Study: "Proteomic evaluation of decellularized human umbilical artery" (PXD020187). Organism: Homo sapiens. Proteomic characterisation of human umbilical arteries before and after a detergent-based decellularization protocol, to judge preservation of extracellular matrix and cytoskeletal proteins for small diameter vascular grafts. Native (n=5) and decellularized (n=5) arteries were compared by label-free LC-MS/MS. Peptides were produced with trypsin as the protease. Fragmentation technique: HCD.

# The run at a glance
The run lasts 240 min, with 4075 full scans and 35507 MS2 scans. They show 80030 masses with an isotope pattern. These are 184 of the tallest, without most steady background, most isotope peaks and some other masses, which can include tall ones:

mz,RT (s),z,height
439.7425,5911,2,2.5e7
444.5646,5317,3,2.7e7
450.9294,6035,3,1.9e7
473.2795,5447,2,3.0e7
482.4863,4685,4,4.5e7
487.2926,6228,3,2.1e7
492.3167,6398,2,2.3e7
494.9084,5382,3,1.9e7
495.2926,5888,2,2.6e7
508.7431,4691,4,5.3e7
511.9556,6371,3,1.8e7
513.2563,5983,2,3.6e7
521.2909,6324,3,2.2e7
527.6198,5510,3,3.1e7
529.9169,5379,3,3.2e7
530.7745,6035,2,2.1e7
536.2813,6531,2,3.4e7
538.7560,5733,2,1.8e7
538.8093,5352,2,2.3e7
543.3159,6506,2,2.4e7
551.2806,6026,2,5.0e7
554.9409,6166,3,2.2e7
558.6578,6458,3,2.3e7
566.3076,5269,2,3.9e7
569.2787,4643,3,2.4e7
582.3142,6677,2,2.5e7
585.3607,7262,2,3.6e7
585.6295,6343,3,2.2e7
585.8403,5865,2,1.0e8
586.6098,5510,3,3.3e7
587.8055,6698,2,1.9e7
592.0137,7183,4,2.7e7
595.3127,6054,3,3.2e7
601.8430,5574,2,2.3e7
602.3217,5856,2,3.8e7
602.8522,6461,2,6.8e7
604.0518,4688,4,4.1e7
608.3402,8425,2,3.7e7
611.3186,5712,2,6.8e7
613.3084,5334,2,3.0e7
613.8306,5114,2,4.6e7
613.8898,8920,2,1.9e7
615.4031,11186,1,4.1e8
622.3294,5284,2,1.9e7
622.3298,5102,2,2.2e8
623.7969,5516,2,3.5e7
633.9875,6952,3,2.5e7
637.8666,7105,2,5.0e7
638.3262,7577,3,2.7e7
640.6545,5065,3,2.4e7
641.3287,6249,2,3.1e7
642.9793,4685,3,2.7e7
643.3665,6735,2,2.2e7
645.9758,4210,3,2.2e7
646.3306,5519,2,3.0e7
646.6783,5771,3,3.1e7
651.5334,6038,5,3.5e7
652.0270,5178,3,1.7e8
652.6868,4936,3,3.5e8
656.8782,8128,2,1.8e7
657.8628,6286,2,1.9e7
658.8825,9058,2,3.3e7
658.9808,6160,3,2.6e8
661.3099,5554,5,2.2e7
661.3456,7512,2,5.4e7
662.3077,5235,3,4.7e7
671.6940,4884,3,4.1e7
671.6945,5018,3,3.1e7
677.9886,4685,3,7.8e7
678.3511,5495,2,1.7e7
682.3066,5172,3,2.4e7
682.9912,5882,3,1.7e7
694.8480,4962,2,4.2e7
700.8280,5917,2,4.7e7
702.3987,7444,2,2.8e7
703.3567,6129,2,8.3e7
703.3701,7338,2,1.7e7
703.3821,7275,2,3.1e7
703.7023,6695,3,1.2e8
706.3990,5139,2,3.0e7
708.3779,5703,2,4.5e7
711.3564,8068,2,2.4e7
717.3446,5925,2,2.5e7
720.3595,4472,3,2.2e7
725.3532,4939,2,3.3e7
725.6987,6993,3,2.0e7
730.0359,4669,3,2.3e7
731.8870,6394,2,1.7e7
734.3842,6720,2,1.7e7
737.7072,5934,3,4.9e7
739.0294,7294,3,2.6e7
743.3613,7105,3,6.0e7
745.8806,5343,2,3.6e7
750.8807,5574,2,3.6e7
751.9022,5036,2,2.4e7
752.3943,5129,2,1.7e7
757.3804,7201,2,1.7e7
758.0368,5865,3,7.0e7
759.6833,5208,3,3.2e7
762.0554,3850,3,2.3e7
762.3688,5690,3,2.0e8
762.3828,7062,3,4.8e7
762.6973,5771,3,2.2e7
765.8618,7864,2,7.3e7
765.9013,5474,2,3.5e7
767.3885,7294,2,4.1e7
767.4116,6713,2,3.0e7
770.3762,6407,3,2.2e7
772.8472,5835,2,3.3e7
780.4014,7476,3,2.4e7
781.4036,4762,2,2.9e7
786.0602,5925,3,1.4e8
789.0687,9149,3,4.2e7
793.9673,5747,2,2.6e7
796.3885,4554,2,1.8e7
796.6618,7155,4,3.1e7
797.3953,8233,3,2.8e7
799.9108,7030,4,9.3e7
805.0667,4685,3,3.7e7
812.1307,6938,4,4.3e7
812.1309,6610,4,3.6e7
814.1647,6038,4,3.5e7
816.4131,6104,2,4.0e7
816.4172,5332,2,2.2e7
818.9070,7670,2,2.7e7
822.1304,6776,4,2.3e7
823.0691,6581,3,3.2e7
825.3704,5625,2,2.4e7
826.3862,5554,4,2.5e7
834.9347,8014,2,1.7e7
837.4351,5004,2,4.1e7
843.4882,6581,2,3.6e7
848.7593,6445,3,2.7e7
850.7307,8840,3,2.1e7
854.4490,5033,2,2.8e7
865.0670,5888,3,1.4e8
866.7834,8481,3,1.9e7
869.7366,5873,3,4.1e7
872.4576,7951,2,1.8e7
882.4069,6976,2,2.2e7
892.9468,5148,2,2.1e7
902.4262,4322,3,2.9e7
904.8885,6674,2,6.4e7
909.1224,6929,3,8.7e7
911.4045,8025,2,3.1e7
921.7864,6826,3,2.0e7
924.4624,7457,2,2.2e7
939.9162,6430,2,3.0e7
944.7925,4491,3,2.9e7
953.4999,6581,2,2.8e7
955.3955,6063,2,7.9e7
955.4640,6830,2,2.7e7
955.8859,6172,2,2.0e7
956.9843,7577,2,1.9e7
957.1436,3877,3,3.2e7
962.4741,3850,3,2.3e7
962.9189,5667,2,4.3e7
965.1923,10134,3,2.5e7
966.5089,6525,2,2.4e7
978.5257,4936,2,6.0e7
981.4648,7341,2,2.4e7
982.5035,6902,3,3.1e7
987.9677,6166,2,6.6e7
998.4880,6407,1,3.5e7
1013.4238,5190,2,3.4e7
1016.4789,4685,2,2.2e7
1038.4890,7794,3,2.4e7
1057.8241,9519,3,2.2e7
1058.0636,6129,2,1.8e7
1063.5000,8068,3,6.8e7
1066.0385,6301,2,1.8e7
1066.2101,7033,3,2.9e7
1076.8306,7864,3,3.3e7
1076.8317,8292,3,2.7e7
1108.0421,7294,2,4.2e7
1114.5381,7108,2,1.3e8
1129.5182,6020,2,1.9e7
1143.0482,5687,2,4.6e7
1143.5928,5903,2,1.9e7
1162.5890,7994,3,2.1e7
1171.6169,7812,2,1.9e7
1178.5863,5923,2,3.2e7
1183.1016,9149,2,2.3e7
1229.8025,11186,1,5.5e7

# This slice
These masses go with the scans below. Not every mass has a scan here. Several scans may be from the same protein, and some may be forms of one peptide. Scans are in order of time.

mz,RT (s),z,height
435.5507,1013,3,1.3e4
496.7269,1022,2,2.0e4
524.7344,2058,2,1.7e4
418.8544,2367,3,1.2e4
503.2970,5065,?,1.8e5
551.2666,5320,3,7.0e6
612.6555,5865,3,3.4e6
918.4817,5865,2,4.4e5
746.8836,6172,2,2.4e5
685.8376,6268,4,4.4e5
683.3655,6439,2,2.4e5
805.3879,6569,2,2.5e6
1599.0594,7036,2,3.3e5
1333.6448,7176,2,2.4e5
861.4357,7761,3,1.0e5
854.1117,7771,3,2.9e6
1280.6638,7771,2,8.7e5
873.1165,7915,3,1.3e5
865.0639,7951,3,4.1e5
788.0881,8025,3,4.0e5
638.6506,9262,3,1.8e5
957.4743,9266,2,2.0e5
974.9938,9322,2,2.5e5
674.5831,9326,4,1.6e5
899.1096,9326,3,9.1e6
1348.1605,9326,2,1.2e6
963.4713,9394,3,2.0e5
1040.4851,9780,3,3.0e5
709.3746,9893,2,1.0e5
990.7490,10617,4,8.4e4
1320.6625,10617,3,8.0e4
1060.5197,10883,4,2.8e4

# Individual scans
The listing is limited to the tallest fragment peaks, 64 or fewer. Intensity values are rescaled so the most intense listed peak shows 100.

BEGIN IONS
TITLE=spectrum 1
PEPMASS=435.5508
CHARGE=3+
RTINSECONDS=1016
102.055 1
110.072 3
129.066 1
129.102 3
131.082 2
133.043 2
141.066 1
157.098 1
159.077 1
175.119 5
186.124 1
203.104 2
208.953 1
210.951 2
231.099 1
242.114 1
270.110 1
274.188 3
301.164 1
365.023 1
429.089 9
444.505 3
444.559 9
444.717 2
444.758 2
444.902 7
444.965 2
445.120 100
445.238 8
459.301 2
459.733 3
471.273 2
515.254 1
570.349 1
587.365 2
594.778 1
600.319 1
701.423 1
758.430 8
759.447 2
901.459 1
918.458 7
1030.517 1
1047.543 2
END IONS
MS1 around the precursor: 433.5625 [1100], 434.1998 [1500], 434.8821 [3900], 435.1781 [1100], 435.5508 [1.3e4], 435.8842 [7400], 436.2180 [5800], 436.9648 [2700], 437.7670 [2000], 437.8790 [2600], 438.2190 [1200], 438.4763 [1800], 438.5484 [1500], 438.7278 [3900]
Peak assignments: 175.12: y1 | 274.19: y2 | 459.30: y3 | 587.37: y4 | 758.43: y6 | 918.46: y7 | 459.73: y7^2 | 157.10: b2 | 515.25: y8-H2O^2 | 594.78: y10-NH3^2 | 129.10: a2 | 102.06: imm. E | 133.04: imm. C(cam)
Match: VGTEC(cam)GNQK(cam)VR
P(correct): 90%
Source protein: Filamin-A (FLNA, P21333)

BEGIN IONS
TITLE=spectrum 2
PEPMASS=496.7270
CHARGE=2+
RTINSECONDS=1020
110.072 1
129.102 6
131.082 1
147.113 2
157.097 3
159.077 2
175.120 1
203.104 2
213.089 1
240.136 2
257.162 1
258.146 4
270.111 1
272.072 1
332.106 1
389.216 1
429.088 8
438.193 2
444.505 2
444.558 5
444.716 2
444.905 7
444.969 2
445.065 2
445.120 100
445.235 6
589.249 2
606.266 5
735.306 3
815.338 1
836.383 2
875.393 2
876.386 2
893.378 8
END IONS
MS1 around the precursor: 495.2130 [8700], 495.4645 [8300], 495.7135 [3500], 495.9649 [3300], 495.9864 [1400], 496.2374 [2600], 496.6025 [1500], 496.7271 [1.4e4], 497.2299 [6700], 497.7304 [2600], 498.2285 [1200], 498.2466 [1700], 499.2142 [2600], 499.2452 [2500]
Relative to scan 1, this peptide measures about 312.19 Da lighter. Recurring here: that scan's b2. Moved by the same mass: that scan's y3 to 147.11 (y1 here), y7 to 606.27 (y5 here).
Peak assignments: 147.11: y1 | 389.22: y3 | 606.27: y5 | 735.31: y6 | 893.38: y8 | 157.10: b2 | 258.15: b3 | 257.16: y2-H2O | 589.25: y5-NH3 | 438.19: y8-H2O^2 | 240.14: b3-H2O | 129.10: a2
Match: VGTEC(cam)GNQK
P(correct): 99%
Source protein: Filamin-A (FLNA, P21333)

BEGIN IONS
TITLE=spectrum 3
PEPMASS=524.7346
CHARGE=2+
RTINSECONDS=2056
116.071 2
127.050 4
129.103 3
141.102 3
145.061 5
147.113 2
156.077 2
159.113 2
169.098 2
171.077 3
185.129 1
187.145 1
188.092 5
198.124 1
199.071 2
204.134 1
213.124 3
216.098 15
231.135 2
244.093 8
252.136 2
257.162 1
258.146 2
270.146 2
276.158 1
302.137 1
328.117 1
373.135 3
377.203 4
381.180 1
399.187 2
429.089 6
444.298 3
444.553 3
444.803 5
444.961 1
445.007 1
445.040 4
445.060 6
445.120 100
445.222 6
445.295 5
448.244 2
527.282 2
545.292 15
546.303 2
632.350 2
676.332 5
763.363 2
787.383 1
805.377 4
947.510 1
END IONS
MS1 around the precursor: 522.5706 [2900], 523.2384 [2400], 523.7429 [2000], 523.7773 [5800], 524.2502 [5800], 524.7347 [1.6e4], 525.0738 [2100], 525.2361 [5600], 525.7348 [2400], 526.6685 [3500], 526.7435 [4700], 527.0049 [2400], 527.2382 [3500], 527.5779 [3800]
Peak assignments: 147.11: y1 | 276.16: y2 | 377.20: y3 | 448.24: y4 | 545.29: y5 | 676.33: y6 | 805.38: y7 | 244.09: b2 | 373.14: b3 | 129.10: y1-H2O | 258.15: y2-H2O | 527.28: y5-H2O | 145.06: a1 | 216.10: a2 | 252.14: int. PAT-H2O | 270.15: int. PAT | 302.14: int. ATE | 399.19: int. PATE
Match: (cam)-DAEMPATEK
P(correct): 70%
Competing matches: anything else, 30%
Source protein: Filamin-A (FLNA, P21333), if the peptide is right

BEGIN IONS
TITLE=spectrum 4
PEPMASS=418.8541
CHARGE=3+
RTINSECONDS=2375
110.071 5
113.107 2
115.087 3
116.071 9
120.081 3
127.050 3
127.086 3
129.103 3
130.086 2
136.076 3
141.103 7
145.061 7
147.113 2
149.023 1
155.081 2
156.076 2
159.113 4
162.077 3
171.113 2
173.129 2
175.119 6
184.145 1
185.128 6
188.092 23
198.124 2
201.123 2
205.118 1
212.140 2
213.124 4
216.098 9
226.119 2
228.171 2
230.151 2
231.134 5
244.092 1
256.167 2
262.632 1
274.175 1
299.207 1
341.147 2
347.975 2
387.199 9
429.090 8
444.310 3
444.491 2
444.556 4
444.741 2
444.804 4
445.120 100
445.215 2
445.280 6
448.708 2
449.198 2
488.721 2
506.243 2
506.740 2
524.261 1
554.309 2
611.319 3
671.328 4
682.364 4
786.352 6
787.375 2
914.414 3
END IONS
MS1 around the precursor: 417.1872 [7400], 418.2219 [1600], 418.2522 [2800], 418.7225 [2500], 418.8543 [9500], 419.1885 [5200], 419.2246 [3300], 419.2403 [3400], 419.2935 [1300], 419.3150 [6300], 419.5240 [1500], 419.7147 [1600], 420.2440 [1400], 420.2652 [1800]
Peak assignments: 175.12: y1 | 387.20: y3 | 524.26: y4 | 262.63: y4^2 | 671.33: y5 | 786.35: y6 | 914.41: y7 | 506.24: y8^2 | 244.09: b2 | 341.15: b3 | 448.71: y7-H2O^2 | 449.20: y7-NH3^2 | 145.06: a1 | 216.10: a2 | 110.07: imm. H | 120.08: imm. F | 506.74: y8^2 iso1
Match: (cam)-DAPQDFHPDR
P(correct): 60%
Competing matches: D(cam)APQDFHPDR, 5%; anything else, 35%
The doubt is over which residue is modified.
Source protein: Filamin-A (FLNA, P21333), if the peptide is right

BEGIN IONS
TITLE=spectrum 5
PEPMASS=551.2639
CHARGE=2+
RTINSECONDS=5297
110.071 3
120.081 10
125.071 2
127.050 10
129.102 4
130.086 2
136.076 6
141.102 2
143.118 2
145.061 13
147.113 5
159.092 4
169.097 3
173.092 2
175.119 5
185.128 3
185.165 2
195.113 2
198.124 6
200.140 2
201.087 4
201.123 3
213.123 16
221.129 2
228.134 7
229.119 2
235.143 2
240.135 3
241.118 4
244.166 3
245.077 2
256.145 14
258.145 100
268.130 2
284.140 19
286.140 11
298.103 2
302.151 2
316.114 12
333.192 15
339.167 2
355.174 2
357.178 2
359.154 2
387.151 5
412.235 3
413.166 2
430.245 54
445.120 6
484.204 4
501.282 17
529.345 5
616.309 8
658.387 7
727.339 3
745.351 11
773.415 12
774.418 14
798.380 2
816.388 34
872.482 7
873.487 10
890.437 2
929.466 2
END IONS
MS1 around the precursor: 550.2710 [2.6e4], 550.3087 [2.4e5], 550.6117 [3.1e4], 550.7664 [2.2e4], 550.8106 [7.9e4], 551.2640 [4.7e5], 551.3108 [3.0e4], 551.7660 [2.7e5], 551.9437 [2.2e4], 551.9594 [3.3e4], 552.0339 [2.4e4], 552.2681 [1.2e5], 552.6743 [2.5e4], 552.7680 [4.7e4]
Peak assignments: 147.11: y1 | 333.19: y2 | 430.25: y3 | 501.28: y4 | 616.31: y5 | 745.35: y6 | 816.39: y7 | 929.47: y8 | 286.14: b2 | 357.18: b3 | 129.10: y1-H2O | 130.09: y1-NH3 | 412.24: y3-H2O | 727.34: y6-H2O | 798.38: y7-H2O | 268.13: b2-H2O | 339.17: b3-H2O | 145.06: a1 | 258.15: a2 | 141.10: int. AP-CO | 169.10: int. AP | 173.09: int. AE-CO | 185.13: int. LA | 201.09: int. AE | 245.08: int. ED | 256.15: int. PW-CO | 284.14: int. PW | 298.10: int. AED-H2O | 316.11: int. AED | 355.17: int. APW | 387.15: int. AEDA | 413.17: int. EDAP | 159.09: imm. W
Match: (cam)-DLAEDAPWK
P(correct): 80%
Competing matches: D(cam)LAEDAPWK, 10%; anything else, 10%
The doubt is over which residue is modified.
Source protein: Filamin-A (FLNA, P21333) (or a close relative)

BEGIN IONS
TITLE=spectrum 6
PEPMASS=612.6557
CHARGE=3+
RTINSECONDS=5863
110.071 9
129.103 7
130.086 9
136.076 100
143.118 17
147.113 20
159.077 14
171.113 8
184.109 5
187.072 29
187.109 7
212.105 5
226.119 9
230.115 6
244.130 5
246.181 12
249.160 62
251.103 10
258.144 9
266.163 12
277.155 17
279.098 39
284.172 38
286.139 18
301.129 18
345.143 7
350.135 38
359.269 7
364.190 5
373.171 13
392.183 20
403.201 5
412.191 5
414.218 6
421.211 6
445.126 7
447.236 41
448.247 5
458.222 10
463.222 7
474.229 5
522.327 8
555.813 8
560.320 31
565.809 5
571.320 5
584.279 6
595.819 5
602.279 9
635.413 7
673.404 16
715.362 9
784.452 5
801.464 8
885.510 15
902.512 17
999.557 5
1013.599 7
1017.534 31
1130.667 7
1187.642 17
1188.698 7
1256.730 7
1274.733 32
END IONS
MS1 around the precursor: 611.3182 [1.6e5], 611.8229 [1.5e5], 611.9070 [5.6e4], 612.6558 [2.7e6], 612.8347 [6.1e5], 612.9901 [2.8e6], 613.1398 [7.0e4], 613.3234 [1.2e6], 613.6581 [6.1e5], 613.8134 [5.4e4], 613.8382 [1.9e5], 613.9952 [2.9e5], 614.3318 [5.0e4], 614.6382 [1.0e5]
Peak assignments: 147.11: y1 | 284.17: y2 | 447.24: y3 | 560.32: y4 | 673.40: y5 | 801.46: y6 | 902.51: y7 | 1017.53: y8 | 1187.64: y10 | 277.16: b2 | 392.18: b3 | 463.22: b4 | 129.10: y1-H2O | 130.09: y1-NH3 | 266.16: y2-H2O | 249.16: a2 | 364.19: a3 | 143.12: int. AV-CO | 159.08: int. DA-CO | 171.11: int. AV | 187.07: int. DA | 187.11: int. VS | 226.12: int. VSG-H2O | 230.12: int. TQ | 244.13: int. VSG | 251.10: int. YD-CO | 258.14: int. AVS | 279.10: int. YD | 286.14: int. DAV | 301.13: int. YH | 345.14: int. DTQ | 350.14: int. YDA | 373.17: int. DAVS | 414.22: int. IYH | 458.22: int. IDTQ | 110.07: imm. H | 136.08: imm. Y
Match: IYDAVSGIDTQIIYHK
P(correct): 99%
Source protein: Laminin subunit alpha-4 (LAMA4, Q16363)
Further peaks fit a co-eluting peptide: NPQSYLYLVK, 2+, precursor 612.84. Ions: 212.11: b2 | 246.18: y2 | 359.27: y3 | 522.33: y4 | 635.41: y5 | 885.51: y7

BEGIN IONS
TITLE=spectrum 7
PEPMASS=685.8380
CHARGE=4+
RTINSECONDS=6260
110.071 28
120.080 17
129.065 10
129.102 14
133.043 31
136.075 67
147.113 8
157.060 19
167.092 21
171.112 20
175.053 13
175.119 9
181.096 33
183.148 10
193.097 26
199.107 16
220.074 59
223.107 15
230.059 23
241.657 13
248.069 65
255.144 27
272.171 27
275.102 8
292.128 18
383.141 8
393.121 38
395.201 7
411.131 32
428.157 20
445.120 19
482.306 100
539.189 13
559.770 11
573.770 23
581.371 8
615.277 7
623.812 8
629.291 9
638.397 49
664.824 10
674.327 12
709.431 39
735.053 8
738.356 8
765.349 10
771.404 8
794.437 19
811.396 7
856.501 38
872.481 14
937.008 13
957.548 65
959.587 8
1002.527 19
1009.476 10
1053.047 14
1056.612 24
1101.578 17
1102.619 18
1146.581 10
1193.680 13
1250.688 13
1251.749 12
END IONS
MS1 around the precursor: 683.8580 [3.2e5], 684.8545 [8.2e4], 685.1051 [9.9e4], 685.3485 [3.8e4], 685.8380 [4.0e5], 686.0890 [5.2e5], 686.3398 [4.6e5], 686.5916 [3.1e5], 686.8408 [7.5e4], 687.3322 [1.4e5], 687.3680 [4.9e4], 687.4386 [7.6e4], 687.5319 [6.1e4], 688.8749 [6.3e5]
Peak assignments: 175.12: y1 | 272.17: y2 | 482.31: y4 | 241.66: y4^2 | 581.37: y5 | 638.40: y6 | 709.43: y7 | 856.50: y8 | 957.55: y9 | 1056.61: y10 | 1193.68: y11 | 794.44: y14^2 | 872.48: y16^2 | 937.01: y17^2 | 1002.53: y18^2 | 1053.05: y19^2 | 1101.58: y20^2 | 248.07: b2 | 411.13: b3 | 539.19: b4 | 255.14: y2-NH3 | 230.06: b2-H2O | 393.12: b3-H2O | 133.04: a1 | 220.07: a2 | 383.14: a3 | 129.07: int. AG | 171.11: int. PT-CO | 181.10: int. PT-H2O | 199.11: int. PT | 292.13: int. YQ | 395.20: int. VH(cam)T | 615.28: int. PTMEGV | 110.07: imm. H | 120.08: imm. F | 136.08: imm. Y
Match: C(cam)SYQPTMEGVH(cam)TVHVTFAGVPIPR
P(correct): 40%
Competing matches: C(cam)SYQPTMEGVHTVH(cam)VTFAGVPIPR, 30%; anything else, 30%
The doubt is over which residue is modified.
Source protein: Filamin-A (FLNA, P21333), if the peptide is right

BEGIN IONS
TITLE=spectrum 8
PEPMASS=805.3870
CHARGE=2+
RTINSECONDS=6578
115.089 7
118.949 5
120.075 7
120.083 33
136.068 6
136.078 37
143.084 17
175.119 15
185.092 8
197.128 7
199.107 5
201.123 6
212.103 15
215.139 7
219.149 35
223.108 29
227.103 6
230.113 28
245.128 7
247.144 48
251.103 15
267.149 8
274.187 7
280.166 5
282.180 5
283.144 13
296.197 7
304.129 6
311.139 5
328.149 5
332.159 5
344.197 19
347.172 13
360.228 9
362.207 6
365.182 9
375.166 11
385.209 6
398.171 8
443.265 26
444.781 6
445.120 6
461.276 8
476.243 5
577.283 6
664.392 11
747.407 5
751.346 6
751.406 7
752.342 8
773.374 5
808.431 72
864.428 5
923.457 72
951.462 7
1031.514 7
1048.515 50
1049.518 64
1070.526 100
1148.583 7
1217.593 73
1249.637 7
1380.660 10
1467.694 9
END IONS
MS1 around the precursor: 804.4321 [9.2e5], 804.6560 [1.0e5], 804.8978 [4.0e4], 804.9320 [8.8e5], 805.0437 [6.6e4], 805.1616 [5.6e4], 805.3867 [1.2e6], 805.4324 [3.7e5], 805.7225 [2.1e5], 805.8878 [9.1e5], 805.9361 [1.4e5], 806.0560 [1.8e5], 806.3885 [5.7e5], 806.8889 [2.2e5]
Peak assignments: 175.12: y1 | 274.19: y2 | 751.41: y7 | 808.43: y8 | 923.46: y9 | 1070.53: y10 | 1217.59: y11 | 1380.66: y12 | 1467.69: y13 | 230.11: b3 | 212.10: b3-H2O | 375.17: b4-H2O | 223.11: int. SY-CO | 251.10: int. SY | 283.14: int. YF-CO | 311.14: int. YF | 398.17: int. SYF
Match: AASYFFDGSGYAVVR
P(correct): 99%
Source protein: Laminin subunit alpha-4 (LAMA4, Q16363)

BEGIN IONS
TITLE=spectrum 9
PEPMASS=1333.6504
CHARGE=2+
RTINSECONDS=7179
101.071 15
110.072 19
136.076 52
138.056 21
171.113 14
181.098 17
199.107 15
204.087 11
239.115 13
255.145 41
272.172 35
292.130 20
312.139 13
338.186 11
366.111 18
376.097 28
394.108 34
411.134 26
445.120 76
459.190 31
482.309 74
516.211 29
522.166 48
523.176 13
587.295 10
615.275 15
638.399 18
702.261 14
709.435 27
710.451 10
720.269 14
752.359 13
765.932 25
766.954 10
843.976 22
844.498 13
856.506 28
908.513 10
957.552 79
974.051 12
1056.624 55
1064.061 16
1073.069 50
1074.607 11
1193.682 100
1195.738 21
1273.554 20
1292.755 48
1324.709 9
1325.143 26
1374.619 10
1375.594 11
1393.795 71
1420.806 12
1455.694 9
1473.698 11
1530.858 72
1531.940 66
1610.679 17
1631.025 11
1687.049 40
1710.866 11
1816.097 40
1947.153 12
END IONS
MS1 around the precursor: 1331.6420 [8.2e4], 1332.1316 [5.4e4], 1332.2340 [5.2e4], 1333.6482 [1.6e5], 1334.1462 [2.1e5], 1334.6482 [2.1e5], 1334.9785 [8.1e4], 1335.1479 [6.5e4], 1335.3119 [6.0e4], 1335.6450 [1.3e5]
Peak assignments: 272.17: y2 | 482.31: y4 | 638.40: y6 | 709.44: y7 | 856.51: y8 | 957.55: y9 | 1056.62: y10 | 1193.68: y11 | 1292.76: y12 | 1393.80: y13 | 1530.86: y14 | 765.93: y14^2 | 843.98: y16^2 | 1073.07: y20^2 | 394.11: b3 | 522.17: b4 | 720.27: b6 | 1610.68: b14 | 255.15: y2-NH3 | 1064.06: y20-H2O^2 | 376.10: b3-H2O | 702.26: b6-H2O | 366.11: a3 | 1325.14: prec-NH3^2 | 171.11: int. PT-CO | 181.10: int. PT-H2O | 199.11: int. PT | 239.12: int. HT | 292.13: int. YQ | 459.19: int. PTME | 516.21: int. PTMEG | 101.07: imm. Q | 110.07: imm. H | 136.08: imm. Y
Match: C(pyrocam)SYQPTMEGVHTVHVTFAGVPIPR
P(correct): 70%
Competing matches: anything else, 30%
Source protein: Filamin-A (FLNA, P21333), if the peptide is right

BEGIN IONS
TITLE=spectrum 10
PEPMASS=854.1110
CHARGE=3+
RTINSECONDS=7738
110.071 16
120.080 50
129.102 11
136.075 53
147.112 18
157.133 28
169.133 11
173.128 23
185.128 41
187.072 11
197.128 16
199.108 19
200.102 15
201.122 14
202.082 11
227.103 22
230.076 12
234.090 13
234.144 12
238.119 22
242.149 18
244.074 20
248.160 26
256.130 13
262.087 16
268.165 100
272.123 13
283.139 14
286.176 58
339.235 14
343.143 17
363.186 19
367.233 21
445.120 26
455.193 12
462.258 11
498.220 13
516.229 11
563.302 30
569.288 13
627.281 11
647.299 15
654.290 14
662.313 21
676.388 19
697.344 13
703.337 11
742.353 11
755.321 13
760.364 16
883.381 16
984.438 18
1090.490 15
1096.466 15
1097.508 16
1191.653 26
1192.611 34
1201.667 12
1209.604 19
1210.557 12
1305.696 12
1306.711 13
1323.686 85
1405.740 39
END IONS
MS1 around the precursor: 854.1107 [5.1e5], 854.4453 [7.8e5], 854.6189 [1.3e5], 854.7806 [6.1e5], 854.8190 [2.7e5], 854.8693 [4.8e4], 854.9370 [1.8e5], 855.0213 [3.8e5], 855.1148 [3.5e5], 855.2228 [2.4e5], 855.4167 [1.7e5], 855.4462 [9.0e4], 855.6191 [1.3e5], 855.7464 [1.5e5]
Peak assignments: 147.11: y1 | 248.16: y2 | 363.19: y3 | 462.26: y4 | 563.30: y5 | 676.39: y6 | 262.09: b2 | 760.36: b8 | 129.10: y1-H2O | 244.07: b2-H2O | 343.14: b3-H2O | 742.35: b8-H2O | 234.09: a2
Match: C(cam)TVTGAGIGPTIQIGEETVITVDTK
P(correct): 90%
Source protein: a variant or close relative of Filamin-A (FLNA, P21333)

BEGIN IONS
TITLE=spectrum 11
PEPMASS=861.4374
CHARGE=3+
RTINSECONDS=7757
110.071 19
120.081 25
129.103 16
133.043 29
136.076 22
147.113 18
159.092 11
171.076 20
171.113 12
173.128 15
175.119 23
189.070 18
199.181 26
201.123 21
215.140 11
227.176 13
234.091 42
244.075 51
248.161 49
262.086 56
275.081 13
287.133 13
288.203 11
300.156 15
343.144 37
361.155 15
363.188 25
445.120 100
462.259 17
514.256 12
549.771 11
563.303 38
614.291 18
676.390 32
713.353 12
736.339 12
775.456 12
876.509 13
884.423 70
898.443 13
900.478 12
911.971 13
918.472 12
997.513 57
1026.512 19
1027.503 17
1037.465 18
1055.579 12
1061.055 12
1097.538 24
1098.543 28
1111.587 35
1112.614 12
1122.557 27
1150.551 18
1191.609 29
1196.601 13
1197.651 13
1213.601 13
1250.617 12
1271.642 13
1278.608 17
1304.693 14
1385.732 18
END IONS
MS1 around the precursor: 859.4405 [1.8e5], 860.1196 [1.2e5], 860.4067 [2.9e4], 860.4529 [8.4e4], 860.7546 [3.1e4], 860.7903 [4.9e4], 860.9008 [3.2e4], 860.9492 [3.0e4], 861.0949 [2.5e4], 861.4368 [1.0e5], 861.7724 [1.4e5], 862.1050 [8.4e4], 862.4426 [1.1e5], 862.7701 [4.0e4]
Peak assignments: -
Match: no reliable match

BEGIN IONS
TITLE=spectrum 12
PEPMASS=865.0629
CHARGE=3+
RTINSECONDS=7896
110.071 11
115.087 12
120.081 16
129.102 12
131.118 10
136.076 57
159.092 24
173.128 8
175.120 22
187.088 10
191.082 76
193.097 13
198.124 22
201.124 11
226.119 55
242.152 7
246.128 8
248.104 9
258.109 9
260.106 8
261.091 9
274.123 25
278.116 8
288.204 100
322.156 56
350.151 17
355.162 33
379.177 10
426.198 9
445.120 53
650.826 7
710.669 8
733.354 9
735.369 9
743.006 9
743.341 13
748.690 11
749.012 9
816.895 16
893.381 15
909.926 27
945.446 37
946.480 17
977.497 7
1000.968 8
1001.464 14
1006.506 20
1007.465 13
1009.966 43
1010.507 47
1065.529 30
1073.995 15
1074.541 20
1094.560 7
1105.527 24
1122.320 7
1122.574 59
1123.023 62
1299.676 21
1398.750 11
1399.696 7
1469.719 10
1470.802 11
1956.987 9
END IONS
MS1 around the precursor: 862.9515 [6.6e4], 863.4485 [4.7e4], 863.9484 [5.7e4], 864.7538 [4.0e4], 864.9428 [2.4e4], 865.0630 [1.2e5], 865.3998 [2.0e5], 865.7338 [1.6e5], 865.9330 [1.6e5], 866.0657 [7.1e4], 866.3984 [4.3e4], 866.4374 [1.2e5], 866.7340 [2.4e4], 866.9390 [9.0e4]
Peak assignments: 175.12: y1 | 288.20: y2 | 733.35: y6 | 893.38: y7 | 1105.53: y9 | 1469.72: y12 | 735.37: y12^2 | 816.90: y13^2 | 909.93: y15^2 | 945.45: y16^2 | 1009.97: y17^2 | 1074.00: y18^2 | 350.15: b2 | 1000.97: y17-H2O^2 | 322.16: a2 | 258.11: int. EAG | 355.16: int. PQE | 426.20: int. PQEA | 110.07: imm. H | 136.08: imm. Y | 159.09: imm. W | 1001.46: y17-H2O^2 iso1
Match: YWPQEAGEYAVH(cam)VLC(cam)NSEDIR
P(correct): 70%
Competing matches: anything else, 30%
Source protein: Filamin-A (FLNA, P21333), if the peptide is right

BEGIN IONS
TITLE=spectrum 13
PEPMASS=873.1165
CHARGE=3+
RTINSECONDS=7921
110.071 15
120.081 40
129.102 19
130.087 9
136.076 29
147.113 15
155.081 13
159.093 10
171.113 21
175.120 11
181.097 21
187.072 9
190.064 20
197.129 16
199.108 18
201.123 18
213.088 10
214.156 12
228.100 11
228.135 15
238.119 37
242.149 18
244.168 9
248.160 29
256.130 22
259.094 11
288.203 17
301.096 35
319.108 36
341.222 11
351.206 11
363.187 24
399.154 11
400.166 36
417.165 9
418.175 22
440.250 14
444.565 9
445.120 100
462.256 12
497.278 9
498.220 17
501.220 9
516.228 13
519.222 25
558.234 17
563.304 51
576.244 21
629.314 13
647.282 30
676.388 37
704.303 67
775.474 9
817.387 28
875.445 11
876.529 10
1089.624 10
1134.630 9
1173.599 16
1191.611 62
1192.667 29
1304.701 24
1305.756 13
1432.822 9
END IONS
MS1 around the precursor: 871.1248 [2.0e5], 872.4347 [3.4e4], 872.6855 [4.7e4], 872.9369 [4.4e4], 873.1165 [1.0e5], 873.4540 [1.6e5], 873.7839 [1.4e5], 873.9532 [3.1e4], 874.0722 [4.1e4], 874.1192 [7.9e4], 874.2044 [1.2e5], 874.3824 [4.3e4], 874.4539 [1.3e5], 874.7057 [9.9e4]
Relative to scan 10, the neutral mass is about 57.02 Da heavier. The peaks in common include scan 10's y1, y2, y3, y4, y5 and y6. Shifted by that mass: that scan's b2 to 319.11, b8 to 817.39.
Peak assignments: 147.11: y1 | 248.16: y2 | 363.19: y3 | 462.26: y4 | 563.30: y5 | 676.39: y6 | 1191.61: y11 | 1304.70: y12 | 319.11: b2 | 418.18: b3 | 519.22: b4 | 576.24: b5 | 647.28: b6 | 704.30: b7 | 817.39: b8 | 129.10: y1-H2O | 130.09: y1-NH3 | 1173.60: y11-H2O | 301.10: b2-H2O | 400.17: b3-H2O | 558.23: b5-H2O | 190.06: a1 | 155.08: int. GP | 171.11: int. GI | 181.10: int. PT-H2O | 187.07: int. GE | 199.11: int. PT | 201.12: int. TV | 214.16: int. IQ-CO | 228.14: int. GIG | 238.12: int. GPT-H2O | 242.15: int. IQ | 256.13: int. GPT | 259.09: int. EE | 440.25: int. PTIQ
Match: (cam)-C(cam)TVTGAGIGPTIQIGEETVITVDTK
P(correct): 75%
Competing matches: anything else, 25%
Source protein: a variant or close relative of Filamin-A (FLNA, P21333), if the peptide is right

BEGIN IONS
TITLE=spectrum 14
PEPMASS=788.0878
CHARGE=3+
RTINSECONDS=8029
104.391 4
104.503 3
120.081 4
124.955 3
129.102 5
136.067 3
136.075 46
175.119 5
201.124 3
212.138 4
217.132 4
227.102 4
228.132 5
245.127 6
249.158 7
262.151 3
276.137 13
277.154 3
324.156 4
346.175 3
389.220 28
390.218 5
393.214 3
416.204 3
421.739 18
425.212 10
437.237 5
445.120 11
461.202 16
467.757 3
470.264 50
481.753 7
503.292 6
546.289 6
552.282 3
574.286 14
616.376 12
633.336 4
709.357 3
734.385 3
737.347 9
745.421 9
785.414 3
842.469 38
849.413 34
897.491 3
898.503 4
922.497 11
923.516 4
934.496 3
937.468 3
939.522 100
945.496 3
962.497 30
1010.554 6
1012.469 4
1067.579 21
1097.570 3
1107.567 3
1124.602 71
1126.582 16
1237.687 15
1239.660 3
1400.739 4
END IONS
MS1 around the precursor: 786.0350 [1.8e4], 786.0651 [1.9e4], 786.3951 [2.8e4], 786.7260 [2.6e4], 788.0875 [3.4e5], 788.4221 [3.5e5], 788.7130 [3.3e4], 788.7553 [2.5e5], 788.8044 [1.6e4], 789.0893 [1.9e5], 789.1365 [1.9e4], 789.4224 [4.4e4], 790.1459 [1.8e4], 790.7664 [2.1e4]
Peak assignments: 175.12: y1 | 262.15: y2 | 503.29: y4 | 616.38: y5 | 745.42: y6 | 842.47: y7 | 421.74: y7^2 | 939.52: y8 | 470.26: y8^2 | 1010.55: y9 | 1067.58: y10 | 1124.60: y11 | 1237.69: y12 | 1400.74: y13 | 276.14: b2 | 389.22: b3 | 633.34: b5 | 734.39: b6 | 849.41: b7 | 425.21: b7^2 | 962.50: b8 | 481.75: b8^2 | 922.50: y8-NH3 | 212.14: b2-CH4SO | 785.41: b7-CH4SO | 416.20: b7-H2O^2 | 898.50: b8-CH4SO | 217.13: int. PF-CO | 227.10: int. PE | 228.13: int. IGG | 245.13: int. PF | 249.16: int. IY-CO | 277.15: int. IY | 324.16: int. PPE | 346.18: int. PFT | 437.24: int. PPEI | 461.20: int. PFTD | 574.29: int. PFTDI | 737.35: int. PFTDIY | 120.08: imm. F | 136.08: imm. Y
Match: M(ox)KIPFTDIYIGGAPPEILQSR
P(correct): 99%
Source protein: Laminin subunit alpha-4 (LAMA4, Q16363)

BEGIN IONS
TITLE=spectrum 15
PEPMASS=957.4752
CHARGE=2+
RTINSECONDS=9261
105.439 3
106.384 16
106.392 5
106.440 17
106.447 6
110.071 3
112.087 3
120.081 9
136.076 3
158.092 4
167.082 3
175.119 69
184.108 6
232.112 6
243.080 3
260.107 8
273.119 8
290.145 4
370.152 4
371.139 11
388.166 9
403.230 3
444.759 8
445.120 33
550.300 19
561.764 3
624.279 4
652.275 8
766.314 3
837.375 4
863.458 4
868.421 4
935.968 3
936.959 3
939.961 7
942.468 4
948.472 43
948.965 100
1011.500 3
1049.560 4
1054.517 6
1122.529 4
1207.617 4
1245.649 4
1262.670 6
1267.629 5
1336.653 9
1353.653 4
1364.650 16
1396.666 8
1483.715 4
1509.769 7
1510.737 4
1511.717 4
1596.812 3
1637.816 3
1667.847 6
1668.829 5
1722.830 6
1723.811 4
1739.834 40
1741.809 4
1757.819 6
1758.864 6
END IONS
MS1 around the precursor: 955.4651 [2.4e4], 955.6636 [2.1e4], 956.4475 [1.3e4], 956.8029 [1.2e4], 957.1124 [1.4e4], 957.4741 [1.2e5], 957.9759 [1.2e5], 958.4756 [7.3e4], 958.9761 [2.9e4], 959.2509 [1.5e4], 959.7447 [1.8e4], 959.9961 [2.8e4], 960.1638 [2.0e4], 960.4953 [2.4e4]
Peak assignments: 175.12: y1 | 290.15: y2 | 403.23: y3 | 550.30: y4 | 863.46: y7 | 1049.56: y9 | 1262.67: y11 | 260.11: b2 | 388.17: b3 | 652.28: b5 | 766.31: b6 | 1122.53: b10 | 1364.65: b12 | 1511.72: b13 | 1739.83: b15 | 158.09: y1-NH3 | 273.12: y2-NH3 | 1245.65: y11-NH3 | 1396.67: y12-NH3 | 1509.77: y13-NH3 | 1637.82: y14-NH3 | 243.08: b2-NH3 | 370.15: b3-H2O | 371.14: b3-NH3 | 232.11: a2 | 624.28: a5 | 1336.65: a12 | 1483.72: a13 | 948.47: prec-H2O^2 | 948.97: prec-NH3^2 | 112.09: imm. R-NH3 | 120.08: imm. F
Match: QMQLENVSVALEFLDR with a sodium ion in place of a proton (+21.982 Da) (unlocalised)
P(correct): 90%
Source protein: Filamin-A (FLNA, P21333) (or a close relative)

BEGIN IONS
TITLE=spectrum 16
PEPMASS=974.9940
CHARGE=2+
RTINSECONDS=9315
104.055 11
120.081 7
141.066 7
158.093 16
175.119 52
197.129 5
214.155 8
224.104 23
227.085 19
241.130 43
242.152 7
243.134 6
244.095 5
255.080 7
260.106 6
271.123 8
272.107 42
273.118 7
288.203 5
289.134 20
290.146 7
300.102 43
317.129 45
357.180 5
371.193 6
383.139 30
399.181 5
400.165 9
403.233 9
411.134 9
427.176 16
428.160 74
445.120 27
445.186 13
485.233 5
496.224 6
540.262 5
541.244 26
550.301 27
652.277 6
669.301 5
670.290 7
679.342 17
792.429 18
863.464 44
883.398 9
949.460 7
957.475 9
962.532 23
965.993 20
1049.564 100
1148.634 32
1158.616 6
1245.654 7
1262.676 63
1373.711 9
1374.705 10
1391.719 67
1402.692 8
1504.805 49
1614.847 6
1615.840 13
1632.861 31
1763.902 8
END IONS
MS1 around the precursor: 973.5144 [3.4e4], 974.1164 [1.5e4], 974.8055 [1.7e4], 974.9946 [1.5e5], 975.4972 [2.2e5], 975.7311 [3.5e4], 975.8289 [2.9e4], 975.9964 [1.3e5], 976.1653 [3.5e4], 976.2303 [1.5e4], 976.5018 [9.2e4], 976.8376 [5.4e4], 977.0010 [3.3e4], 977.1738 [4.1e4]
Compared with scan 15, this peptide measures about 35.04 Da heavier. Shared peaks include that scan's y1, y2, y3, y4, y7, y9 and y11.
Peak assignments: 175.12: y1 | 290.15: y2 | 403.23: y3 | 550.30: y4 | 679.34: y5 | 792.43: y6 | 863.46: y7 | 962.53: y8 | 1049.56: y9 | 1148.63: y10 | 1262.68: y11 | 1391.72: y12 | 1504.81: y13 | 1632.86: y14 | 317.13: b2 | 445.19: b3 | 158.09: y1-NH3 | 273.12: y2-NH3 | 1245.65: y11-NH3 | 1373.71: y12-H2O | 1374.71: y12-NH3 | 1614.85: y14-H2O | 1615.84: y14-NH3 | 300.10: b2-NH3 | 427.18: b3-H2O | 428.16: b3-NH3 | 540.26: b4-H2O | 541.24: b4-NH3 | 669.30: b5-H2O | 670.29: b5-NH3 | 883.40: b7-NH3 | 289.13: a2 | 965.99: prec-H2O^2 | 214.16: int. QL-CO | 242.15: int. QL | 243.13: int. LE | 244.10: int. EN | 357.18: int. LEN | 371.19: int. QLE | 485.23: int. QLEN | 104.06: imm. M | 120.08: imm. F
Match: QM(cam)QLENVSVALEFLDR
P(correct): 55%
Competing matches: anything else, 45%
Source protein: Filamin-A (FLNA, P21333) (or a close relative), if the peptide is right

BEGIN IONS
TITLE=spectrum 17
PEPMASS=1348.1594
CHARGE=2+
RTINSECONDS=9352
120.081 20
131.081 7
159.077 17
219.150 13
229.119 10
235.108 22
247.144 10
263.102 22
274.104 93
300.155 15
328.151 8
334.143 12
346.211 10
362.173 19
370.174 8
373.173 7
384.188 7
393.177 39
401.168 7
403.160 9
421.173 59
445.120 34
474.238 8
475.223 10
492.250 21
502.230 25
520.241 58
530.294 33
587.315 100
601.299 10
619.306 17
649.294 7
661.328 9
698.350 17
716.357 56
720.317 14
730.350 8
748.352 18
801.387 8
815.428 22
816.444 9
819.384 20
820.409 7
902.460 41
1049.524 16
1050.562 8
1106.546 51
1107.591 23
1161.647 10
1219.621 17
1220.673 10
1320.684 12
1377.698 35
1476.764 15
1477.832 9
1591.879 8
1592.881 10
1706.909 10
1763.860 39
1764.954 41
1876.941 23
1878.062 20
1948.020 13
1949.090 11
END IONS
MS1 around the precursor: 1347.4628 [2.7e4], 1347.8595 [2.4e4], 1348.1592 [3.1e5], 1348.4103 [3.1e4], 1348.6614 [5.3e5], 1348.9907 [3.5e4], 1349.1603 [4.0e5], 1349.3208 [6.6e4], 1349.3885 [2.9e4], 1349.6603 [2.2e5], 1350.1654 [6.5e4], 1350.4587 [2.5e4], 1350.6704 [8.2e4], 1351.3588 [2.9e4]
Peak assignments: 346.21: y3 | 530.29: y5 | 587.32: y6 | 716.36: y7 | 815.43: y8 | 902.46: y9 | 1049.52: y10 | 1106.55: y11 | 1219.62: y12 | 1320.68: y13 | 1377.70: y14 | 1476.76: y15 | 1763.86: y18 | 1876.94: y19 | 159.08: b2 | 274.10: b3 | 421.17: b4 | 520.24: b5 | 619.31: b6 | 748.35: b7 | 819.38: b8 | 698.35: y7-H2O | 403.16: b4-H2O | 502.23: b5-H2O | 601.30: b6-H2O | 730.35: b7-H2O | 801.39: b8-H2O | 131.08: a2 | 393.18: a4 | 219.15: int. FV-CO | 229.12: int. VE | 235.11: int. FS | 247.14: int. FV | 263.10: int. DF | 300.16: int. VEA | 334.14: int. ADF | 362.17: int. DFV | 370.17: int. GPSQ | 373.17: int. DVGT | 384.19: int. PSQA | 401.17: int. IGDD | 120.08: imm. F
Match: SADFVVEAIGDDVGTLGFSVEGPSQAK
P(correct): 99%
Source protein: Filamin-A (FLNA, P21333)

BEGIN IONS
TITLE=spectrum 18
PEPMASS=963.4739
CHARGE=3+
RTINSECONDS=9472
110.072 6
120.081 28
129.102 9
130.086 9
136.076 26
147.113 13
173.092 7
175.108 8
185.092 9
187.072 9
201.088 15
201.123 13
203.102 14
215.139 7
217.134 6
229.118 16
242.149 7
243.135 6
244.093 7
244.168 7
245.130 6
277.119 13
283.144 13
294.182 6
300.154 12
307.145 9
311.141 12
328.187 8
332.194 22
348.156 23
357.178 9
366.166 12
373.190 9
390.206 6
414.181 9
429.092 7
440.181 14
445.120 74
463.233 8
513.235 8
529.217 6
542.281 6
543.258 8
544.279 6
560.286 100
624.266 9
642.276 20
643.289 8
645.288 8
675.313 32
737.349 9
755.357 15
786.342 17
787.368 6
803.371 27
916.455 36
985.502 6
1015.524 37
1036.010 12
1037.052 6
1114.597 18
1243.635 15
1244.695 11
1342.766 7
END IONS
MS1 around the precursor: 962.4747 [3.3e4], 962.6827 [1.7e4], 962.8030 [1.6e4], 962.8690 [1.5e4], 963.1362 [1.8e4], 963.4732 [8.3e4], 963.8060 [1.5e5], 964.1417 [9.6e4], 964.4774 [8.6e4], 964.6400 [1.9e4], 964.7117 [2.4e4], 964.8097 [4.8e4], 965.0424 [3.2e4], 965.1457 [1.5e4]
Peak assignments: 147.11: y1 | 332.19: y3 | 463.23: y4 | 560.29: y5 | 675.31: y6 | 803.37: y7 | 916.46: y8 | 1015.52: y9 | 1114.60: y10 | 1243.64: y11 | 203.10: b2 | 366.17: b3 | 513.24: b4 | 642.28: b5 | 755.36: b6 | 129.10: y1-H2O | 130.09: y1-NH3 | 543.26: y5-NH3 | 786.34: y7-NH3 | 185.09: b2-H2O | 348.16: b3-H2O | 624.27: b5-H2O | 737.35: b6-H2O | 175.11: a2 | 173.09: int. TA | 187.07: int. GE | 201.12: int. EV-CO | 215.14: int. EI-CO | 229.12: int. EV | 242.15: int. IQ | 243.14: int. EI | 244.09: int. QD | 277.12: int. FE | 283.14: int. YF-CO | 311.14: int. YF | 328.19: int. VEV | 357.18: int. IQD | 414.18: int. PMGQ | 440.18: int. YFE | 120.08: imm. F | 136.08: imm. Y
Match: TTYFEIFTAGAGTGEVEVVIQDPMGQK
P(correct): 99%
Source protein: Filamin-A (FLNA, P21333)

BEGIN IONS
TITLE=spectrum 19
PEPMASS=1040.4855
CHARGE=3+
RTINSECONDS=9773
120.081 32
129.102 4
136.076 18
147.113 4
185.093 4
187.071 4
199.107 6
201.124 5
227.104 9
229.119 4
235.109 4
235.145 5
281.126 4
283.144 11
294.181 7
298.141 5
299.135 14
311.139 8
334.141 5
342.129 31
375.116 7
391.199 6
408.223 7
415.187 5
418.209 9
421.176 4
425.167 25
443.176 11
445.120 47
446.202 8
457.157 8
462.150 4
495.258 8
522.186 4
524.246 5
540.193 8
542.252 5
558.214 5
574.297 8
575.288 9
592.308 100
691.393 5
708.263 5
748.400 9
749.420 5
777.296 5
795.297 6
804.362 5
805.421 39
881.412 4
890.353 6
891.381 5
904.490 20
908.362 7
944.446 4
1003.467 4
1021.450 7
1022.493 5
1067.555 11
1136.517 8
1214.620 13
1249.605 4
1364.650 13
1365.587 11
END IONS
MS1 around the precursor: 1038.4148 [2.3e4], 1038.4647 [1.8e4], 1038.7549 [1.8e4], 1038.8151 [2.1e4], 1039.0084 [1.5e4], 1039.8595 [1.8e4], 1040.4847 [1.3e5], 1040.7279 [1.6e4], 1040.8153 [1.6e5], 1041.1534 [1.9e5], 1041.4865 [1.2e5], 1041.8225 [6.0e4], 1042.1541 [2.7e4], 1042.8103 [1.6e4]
Peak assignments: 147.11: y1 | 294.18: y2 | 408.22: y3 | 495.26: y4 | 592.31: y5 | 748.40: y7 | 805.42: y8 | 904.49: y9 | 1067.56: y10 | 1214.62: y11 | 187.07: b2 | 334.14: b3 | 421.18: b4 | 908.36: b9 | 1021.45: b10 | 129.10: y1-H2O | 391.20: y3-NH3 | 574.30: y5-H2O | 575.29: y5-NH3 | 890.35: b9-H2O | 185.09: int. PS | 199.11: int. PE-CO | 201.12: int. SL | 227.10: int. PE | 229.12: int. LD | 235.11: int. FS | 281.13: int. PSN-H2O | 283.14: int. FY-CO | 299.14: int. PSN | 311.14: int. FY | 342.13: int. DPE | 375.12: int. SGDD | 443.18: int. PEDT | 446.20: int. PSNF | 457.16: int. DPED | 120.08: imm. F | 136.08: imm. Y
Match: GEFSGDDSLLDLDPEDTVFYVGGVPSNFK
P(correct): 99%
Source protein: Laminin subunit alpha-4 (LAMA4, Q16363)

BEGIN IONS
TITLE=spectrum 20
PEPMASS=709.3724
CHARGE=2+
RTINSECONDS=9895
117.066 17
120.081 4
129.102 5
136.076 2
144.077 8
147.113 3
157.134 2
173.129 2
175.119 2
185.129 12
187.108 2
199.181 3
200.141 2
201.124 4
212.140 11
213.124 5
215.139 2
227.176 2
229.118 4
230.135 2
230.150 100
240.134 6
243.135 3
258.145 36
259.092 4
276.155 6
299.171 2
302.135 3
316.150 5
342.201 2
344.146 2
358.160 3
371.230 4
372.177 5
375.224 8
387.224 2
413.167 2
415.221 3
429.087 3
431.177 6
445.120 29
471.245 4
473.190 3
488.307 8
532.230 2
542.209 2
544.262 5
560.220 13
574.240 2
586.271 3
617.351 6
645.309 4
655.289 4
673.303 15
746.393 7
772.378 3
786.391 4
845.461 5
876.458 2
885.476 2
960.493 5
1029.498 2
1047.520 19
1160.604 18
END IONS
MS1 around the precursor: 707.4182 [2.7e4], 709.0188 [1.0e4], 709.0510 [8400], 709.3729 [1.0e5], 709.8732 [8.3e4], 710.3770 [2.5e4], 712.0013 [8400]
Peak assignments: 147.11: y1 | 276.16: y2 | 375.22: y3 | 488.31: y4 | 617.35: y5 | 746.39: y6 | 845.46: y7 | 960.49: y8 | 1047.52: y9 | 1160.60: y10 | 258.15: b2 | 371.23: b3 | 129.10: y1-H2O | 240.13: b2-H2O | 117.07: a1 | 230.15: a2 | 173.13: int. LS-CO | 199.18: int. LL-CO | 201.12: int. LS | 215.14: int. EL-CO | 227.18: int. LL | 229.12: int. VE | 243.14: int. EL | 259.09: int. EE | 302.14: int. SDV | 316.15: int. LSD | 342.20: int. ELV | 344.15: int. DVE | 358.16: int. VEE | 372.18: int. EEL | 415.22: int. LSDV | 431.18: int. SDVE | 471.25: int. VEEL | 473.19: int. DVEE
Match: (cam)-SLLSDVEELVEK
P(correct): 65%
Competing matches: anything else, 35%
Source protein: Laminin subunit alpha-4 (LAMA4, Q16363), if the peptide is right

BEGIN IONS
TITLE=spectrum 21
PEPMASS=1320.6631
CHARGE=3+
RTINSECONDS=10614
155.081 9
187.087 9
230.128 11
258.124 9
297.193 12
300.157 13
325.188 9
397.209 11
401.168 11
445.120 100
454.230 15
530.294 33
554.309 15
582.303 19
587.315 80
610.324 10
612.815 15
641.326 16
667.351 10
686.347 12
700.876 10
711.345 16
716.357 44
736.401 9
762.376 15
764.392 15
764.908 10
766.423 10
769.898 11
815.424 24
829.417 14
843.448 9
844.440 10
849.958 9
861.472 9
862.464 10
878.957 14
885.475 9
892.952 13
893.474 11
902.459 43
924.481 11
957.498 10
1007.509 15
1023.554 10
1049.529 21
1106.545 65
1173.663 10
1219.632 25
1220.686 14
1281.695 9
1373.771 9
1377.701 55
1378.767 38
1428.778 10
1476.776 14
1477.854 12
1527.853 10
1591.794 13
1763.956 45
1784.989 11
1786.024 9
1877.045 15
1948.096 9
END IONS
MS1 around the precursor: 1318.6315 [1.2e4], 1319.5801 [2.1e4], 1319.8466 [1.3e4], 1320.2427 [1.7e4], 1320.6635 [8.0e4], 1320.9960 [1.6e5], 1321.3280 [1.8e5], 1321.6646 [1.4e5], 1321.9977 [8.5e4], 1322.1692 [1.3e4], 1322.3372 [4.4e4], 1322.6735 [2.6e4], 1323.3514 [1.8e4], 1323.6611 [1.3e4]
Peak assignments: 530.29: y5 | 587.32: y6 | 716.36: y7 | 815.42: y8 | 902.46: y9 | 1049.53: y10 | 1106.55: y11 | 1219.63: y12 | 610.32: y12^2 | 1377.70: y14 | 1476.78: y15 | 1591.79: y16 | 258.12: b2 | 582.30: b6 | 711.35: b7 | 892.95: b18^2 | 230.13: a2 | 554.31: a6 | 155.08: int. GP | 300.16: int. GLE | 325.19: int. GPGL | 397.21: int. PGLE | 401.17: int. IGDD | 454.23: int. PGLEG
Match: AWGPGLEGGVVGK(cam)SADFVVEAIGDDVGTLGFSVEGPSQAK
P(correct): 30%
Competing matches: anything else, 70%
Source protein: Filamin-A (FLNA, P21333), if the peptide is right

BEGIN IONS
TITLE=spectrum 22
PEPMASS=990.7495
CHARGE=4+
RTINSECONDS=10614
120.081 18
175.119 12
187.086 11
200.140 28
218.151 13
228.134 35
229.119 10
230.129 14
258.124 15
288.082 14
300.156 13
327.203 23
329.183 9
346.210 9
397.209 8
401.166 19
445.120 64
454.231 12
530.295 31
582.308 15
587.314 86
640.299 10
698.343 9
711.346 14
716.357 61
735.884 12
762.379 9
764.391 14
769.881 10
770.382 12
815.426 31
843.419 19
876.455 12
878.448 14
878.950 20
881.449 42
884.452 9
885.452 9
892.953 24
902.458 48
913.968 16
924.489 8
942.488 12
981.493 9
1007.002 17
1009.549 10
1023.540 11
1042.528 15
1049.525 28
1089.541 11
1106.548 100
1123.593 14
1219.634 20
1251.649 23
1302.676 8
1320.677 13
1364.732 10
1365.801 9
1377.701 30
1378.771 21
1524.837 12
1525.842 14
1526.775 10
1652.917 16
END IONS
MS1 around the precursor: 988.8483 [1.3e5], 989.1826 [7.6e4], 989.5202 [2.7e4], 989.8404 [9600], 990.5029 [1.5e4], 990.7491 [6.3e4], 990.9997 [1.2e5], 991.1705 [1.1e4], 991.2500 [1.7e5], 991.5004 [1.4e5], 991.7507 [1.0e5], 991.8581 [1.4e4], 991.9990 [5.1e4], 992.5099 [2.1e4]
Against scan 17, the neutral mass is about 1264.66 Da heavier. Shared peaks include that scan's y7, y8, y9, y10, y11, y12, y13 and y14.
Peak assignments: 218.15: y2 | 346.21: y3 | 530.30: y5 | 587.31: y6 | 716.36: y7 | 815.43: y8 | 902.46: y9 | 1049.53: y10 | 1106.55: y11 | 1219.63: y12 | 1320.68: y13 | 1377.70: y14 | 258.12: b2 | 582.31: b6 | 711.35: b7 | 769.88: b16^2 | 843.42: b17^2 | 892.95: b18^2 | 942.49: b19^2 | 1007.00: b20^2 | 1042.53: b21^2 | 200.14: y2-H2O | 329.18: y3-NH3 | 698.34: y7-H2O | 884.45: y9-H2O | 1302.68: y13-H2O | 230.13: a2 | 229.12: int. VE | 288.08: int. GDD | 300.16: int. GLE | 397.21: int. PGLE | 401.17: int. IGDD | 454.23: int. PGLEG | 120.08: imm. F | 770.38: b16^2 iso1 | 885.45: y9-H2O iso1
Match: AWGPGLEGGVVGK(cam)SADFVVEAIGDDVGTLGFSVEGPSQAK
P(correct): 60%
Competing matches: anything else, 40%
Source protein: Filamin-A (FLNA, P21333), if the peptide is right

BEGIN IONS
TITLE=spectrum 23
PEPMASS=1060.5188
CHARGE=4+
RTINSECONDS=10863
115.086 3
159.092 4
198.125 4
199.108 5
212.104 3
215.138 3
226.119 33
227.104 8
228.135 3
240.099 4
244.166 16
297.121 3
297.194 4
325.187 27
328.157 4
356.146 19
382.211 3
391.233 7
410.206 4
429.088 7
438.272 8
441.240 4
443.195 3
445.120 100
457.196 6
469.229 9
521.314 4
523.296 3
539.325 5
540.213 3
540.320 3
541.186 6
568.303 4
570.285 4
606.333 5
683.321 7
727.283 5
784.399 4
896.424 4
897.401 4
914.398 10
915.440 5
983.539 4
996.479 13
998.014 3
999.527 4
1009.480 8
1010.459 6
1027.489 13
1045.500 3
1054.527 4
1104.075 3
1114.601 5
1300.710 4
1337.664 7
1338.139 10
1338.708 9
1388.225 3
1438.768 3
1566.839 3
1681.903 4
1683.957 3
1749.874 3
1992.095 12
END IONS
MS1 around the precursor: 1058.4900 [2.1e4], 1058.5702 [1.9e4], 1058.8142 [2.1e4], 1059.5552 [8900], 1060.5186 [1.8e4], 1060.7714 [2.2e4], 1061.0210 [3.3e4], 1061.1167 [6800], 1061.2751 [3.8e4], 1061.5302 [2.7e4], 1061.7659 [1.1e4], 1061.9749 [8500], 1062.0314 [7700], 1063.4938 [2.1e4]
Peak assignments: 244.17: y2 | 391.23: y3 | 606.33: y5 | 983.54: y8 | 996.48: y17^2 | 1337.66: y23^2 | 328.16: b3 | 443.20: b4 | 914.40: b8 | 1027.49: b9 | 1045.50: y18-NH3^2 | 240.10: b2-NH3 | 540.21: b5-H2O | 541.19: b5-NH3 | 1009.48: b9-H2O | 1010.46: b9-NH3 | 325.19: int. PQV | 356.15: int. PEE | 438.27: int. IPQV | 457.20: int. TPEE | 469.23: int. PEEI | 568.30: int. PEEIV | 159.09: imm. W
Match: QQADDWLGIPQVITPEEIVDPNVDEHSVMTYLSQFPK
P(correct): 90%
Source protein: Filamin-A (FLNA, P21333)

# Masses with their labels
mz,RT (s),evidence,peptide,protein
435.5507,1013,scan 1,VGTEC(cam)GNQK(cam)VR,FLNA
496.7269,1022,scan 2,VGTEC(cam)GNQK,FLNA
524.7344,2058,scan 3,(cam)-DAEMPATEK (uncertain),"FLNA, if the peptide is right"
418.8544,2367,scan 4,(cam)-DAPQDFHPDR (uncertain),"FLNA, if the peptide is right"
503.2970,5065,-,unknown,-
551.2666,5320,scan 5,(cam)-DLAEDAPWK (site uncertain),FLNA (or a close relative)
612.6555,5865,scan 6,IYDAVSGIDTQIIYHK,LAMA4
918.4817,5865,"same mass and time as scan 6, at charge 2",IYDAVSGIDTQIIYHK,LAMA4
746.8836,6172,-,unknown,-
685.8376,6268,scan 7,C(cam)SYQPTMEGVH(cam)TVHVTFAGVPIPR (only a guess),"FLNA, if the peptide is right"
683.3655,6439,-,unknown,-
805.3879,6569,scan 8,AASYFFDGSGYAVVR,LAMA4
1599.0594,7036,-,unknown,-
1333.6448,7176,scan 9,C(pyrocam)SYQPTMEGVHTVHVTFAGVPIPR (uncertain),"FLNA, if the peptide is right"
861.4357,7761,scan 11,unknown,-
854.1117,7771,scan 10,C(cam)TVTGAGIGPTIQIGEETVITVDTK,a variant or close relative of FLNA
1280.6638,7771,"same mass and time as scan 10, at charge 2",C(cam)TVTGAGIGPTIQIGEETVITVDTK,a variant or close relative of FLNA
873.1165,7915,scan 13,(cam)-C(cam)TVTGAGIGPTIQIGEETVITVDTK (uncertain),"a variant or close relative of FLNA, if the peptide is right"
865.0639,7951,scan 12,YWPQEAGEYAVH(cam)VLC(cam)NSEDIR (uncertain),"FLNA, if the peptide is right"
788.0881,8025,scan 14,M(ox)KIPFTDIYIGGAPPEILQSR,LAMA4
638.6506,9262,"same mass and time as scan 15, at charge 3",QMQLENVSVALEFLDR with a sodium ion in place of a proton (+21.982 Da); the site is not settled,FLNA (or a close relative)
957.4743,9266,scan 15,QMQLENVSVALEFLDR with a sodium ion in place of a proton (+21.982 Da) (unlocalised),FLNA (or a close relative)
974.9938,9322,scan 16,QM(cam)QLENVSVALEFLDR (uncertain),"FLNA (or a close relative), if the peptide is right"
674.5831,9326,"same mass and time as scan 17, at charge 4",SADFVVEAIGDDVGTLGFSVEGPSQAK,FLNA
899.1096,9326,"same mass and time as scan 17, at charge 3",SADFVVEAIGDDVGTLGFSVEGPSQAK,FLNA
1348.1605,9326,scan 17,SADFVVEAIGDDVGTLGFSVEGPSQAK,FLNA
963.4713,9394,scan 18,TTYFEIFTAGAGTGEVEVVIQDPMGQK,FLNA
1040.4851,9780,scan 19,GEFSGDDSLLDLDPEDTVFYVGGVPSNFK,LAMA4
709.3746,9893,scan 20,(cam)-SLLSDVEELVEK (uncertain),"LAMA4, if the peptide is right"
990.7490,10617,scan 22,AWGPGLEGGVVGK(cam)SADFVVEAIGDDVGTLGFSVEGPSQAK (uncertain),"FLNA, if the peptide is right"
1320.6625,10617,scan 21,AWGPGLEGGVVGK(cam)SADFVVEAIGDDVGTLGFSVEGPSQAK (only a guess),"FLNA, if the peptide is right"
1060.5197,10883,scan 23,QQADDWLGIPQVITPEEIVDPNVDEHSVMTYLSQFPK,FLNA

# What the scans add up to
- Scans 1, 2, 5, 10, 15, 17, 18 and 23: 8 peptides of Filamin-A (FLNA, P21333) or of its close relatives. Scans 3, 4, 7, 9, 12, 13, 16, 21 and 22 may belong here too.
- Scans 6, 8, 14 and 19: 4 peptides of Laminin subunit alpha-4 (LAMA4, Q16363). These scans cover residues 651-666, 964-992, 1047-1061 and 1166-1186 of its 1823 residues. Scan 20 may belong here too.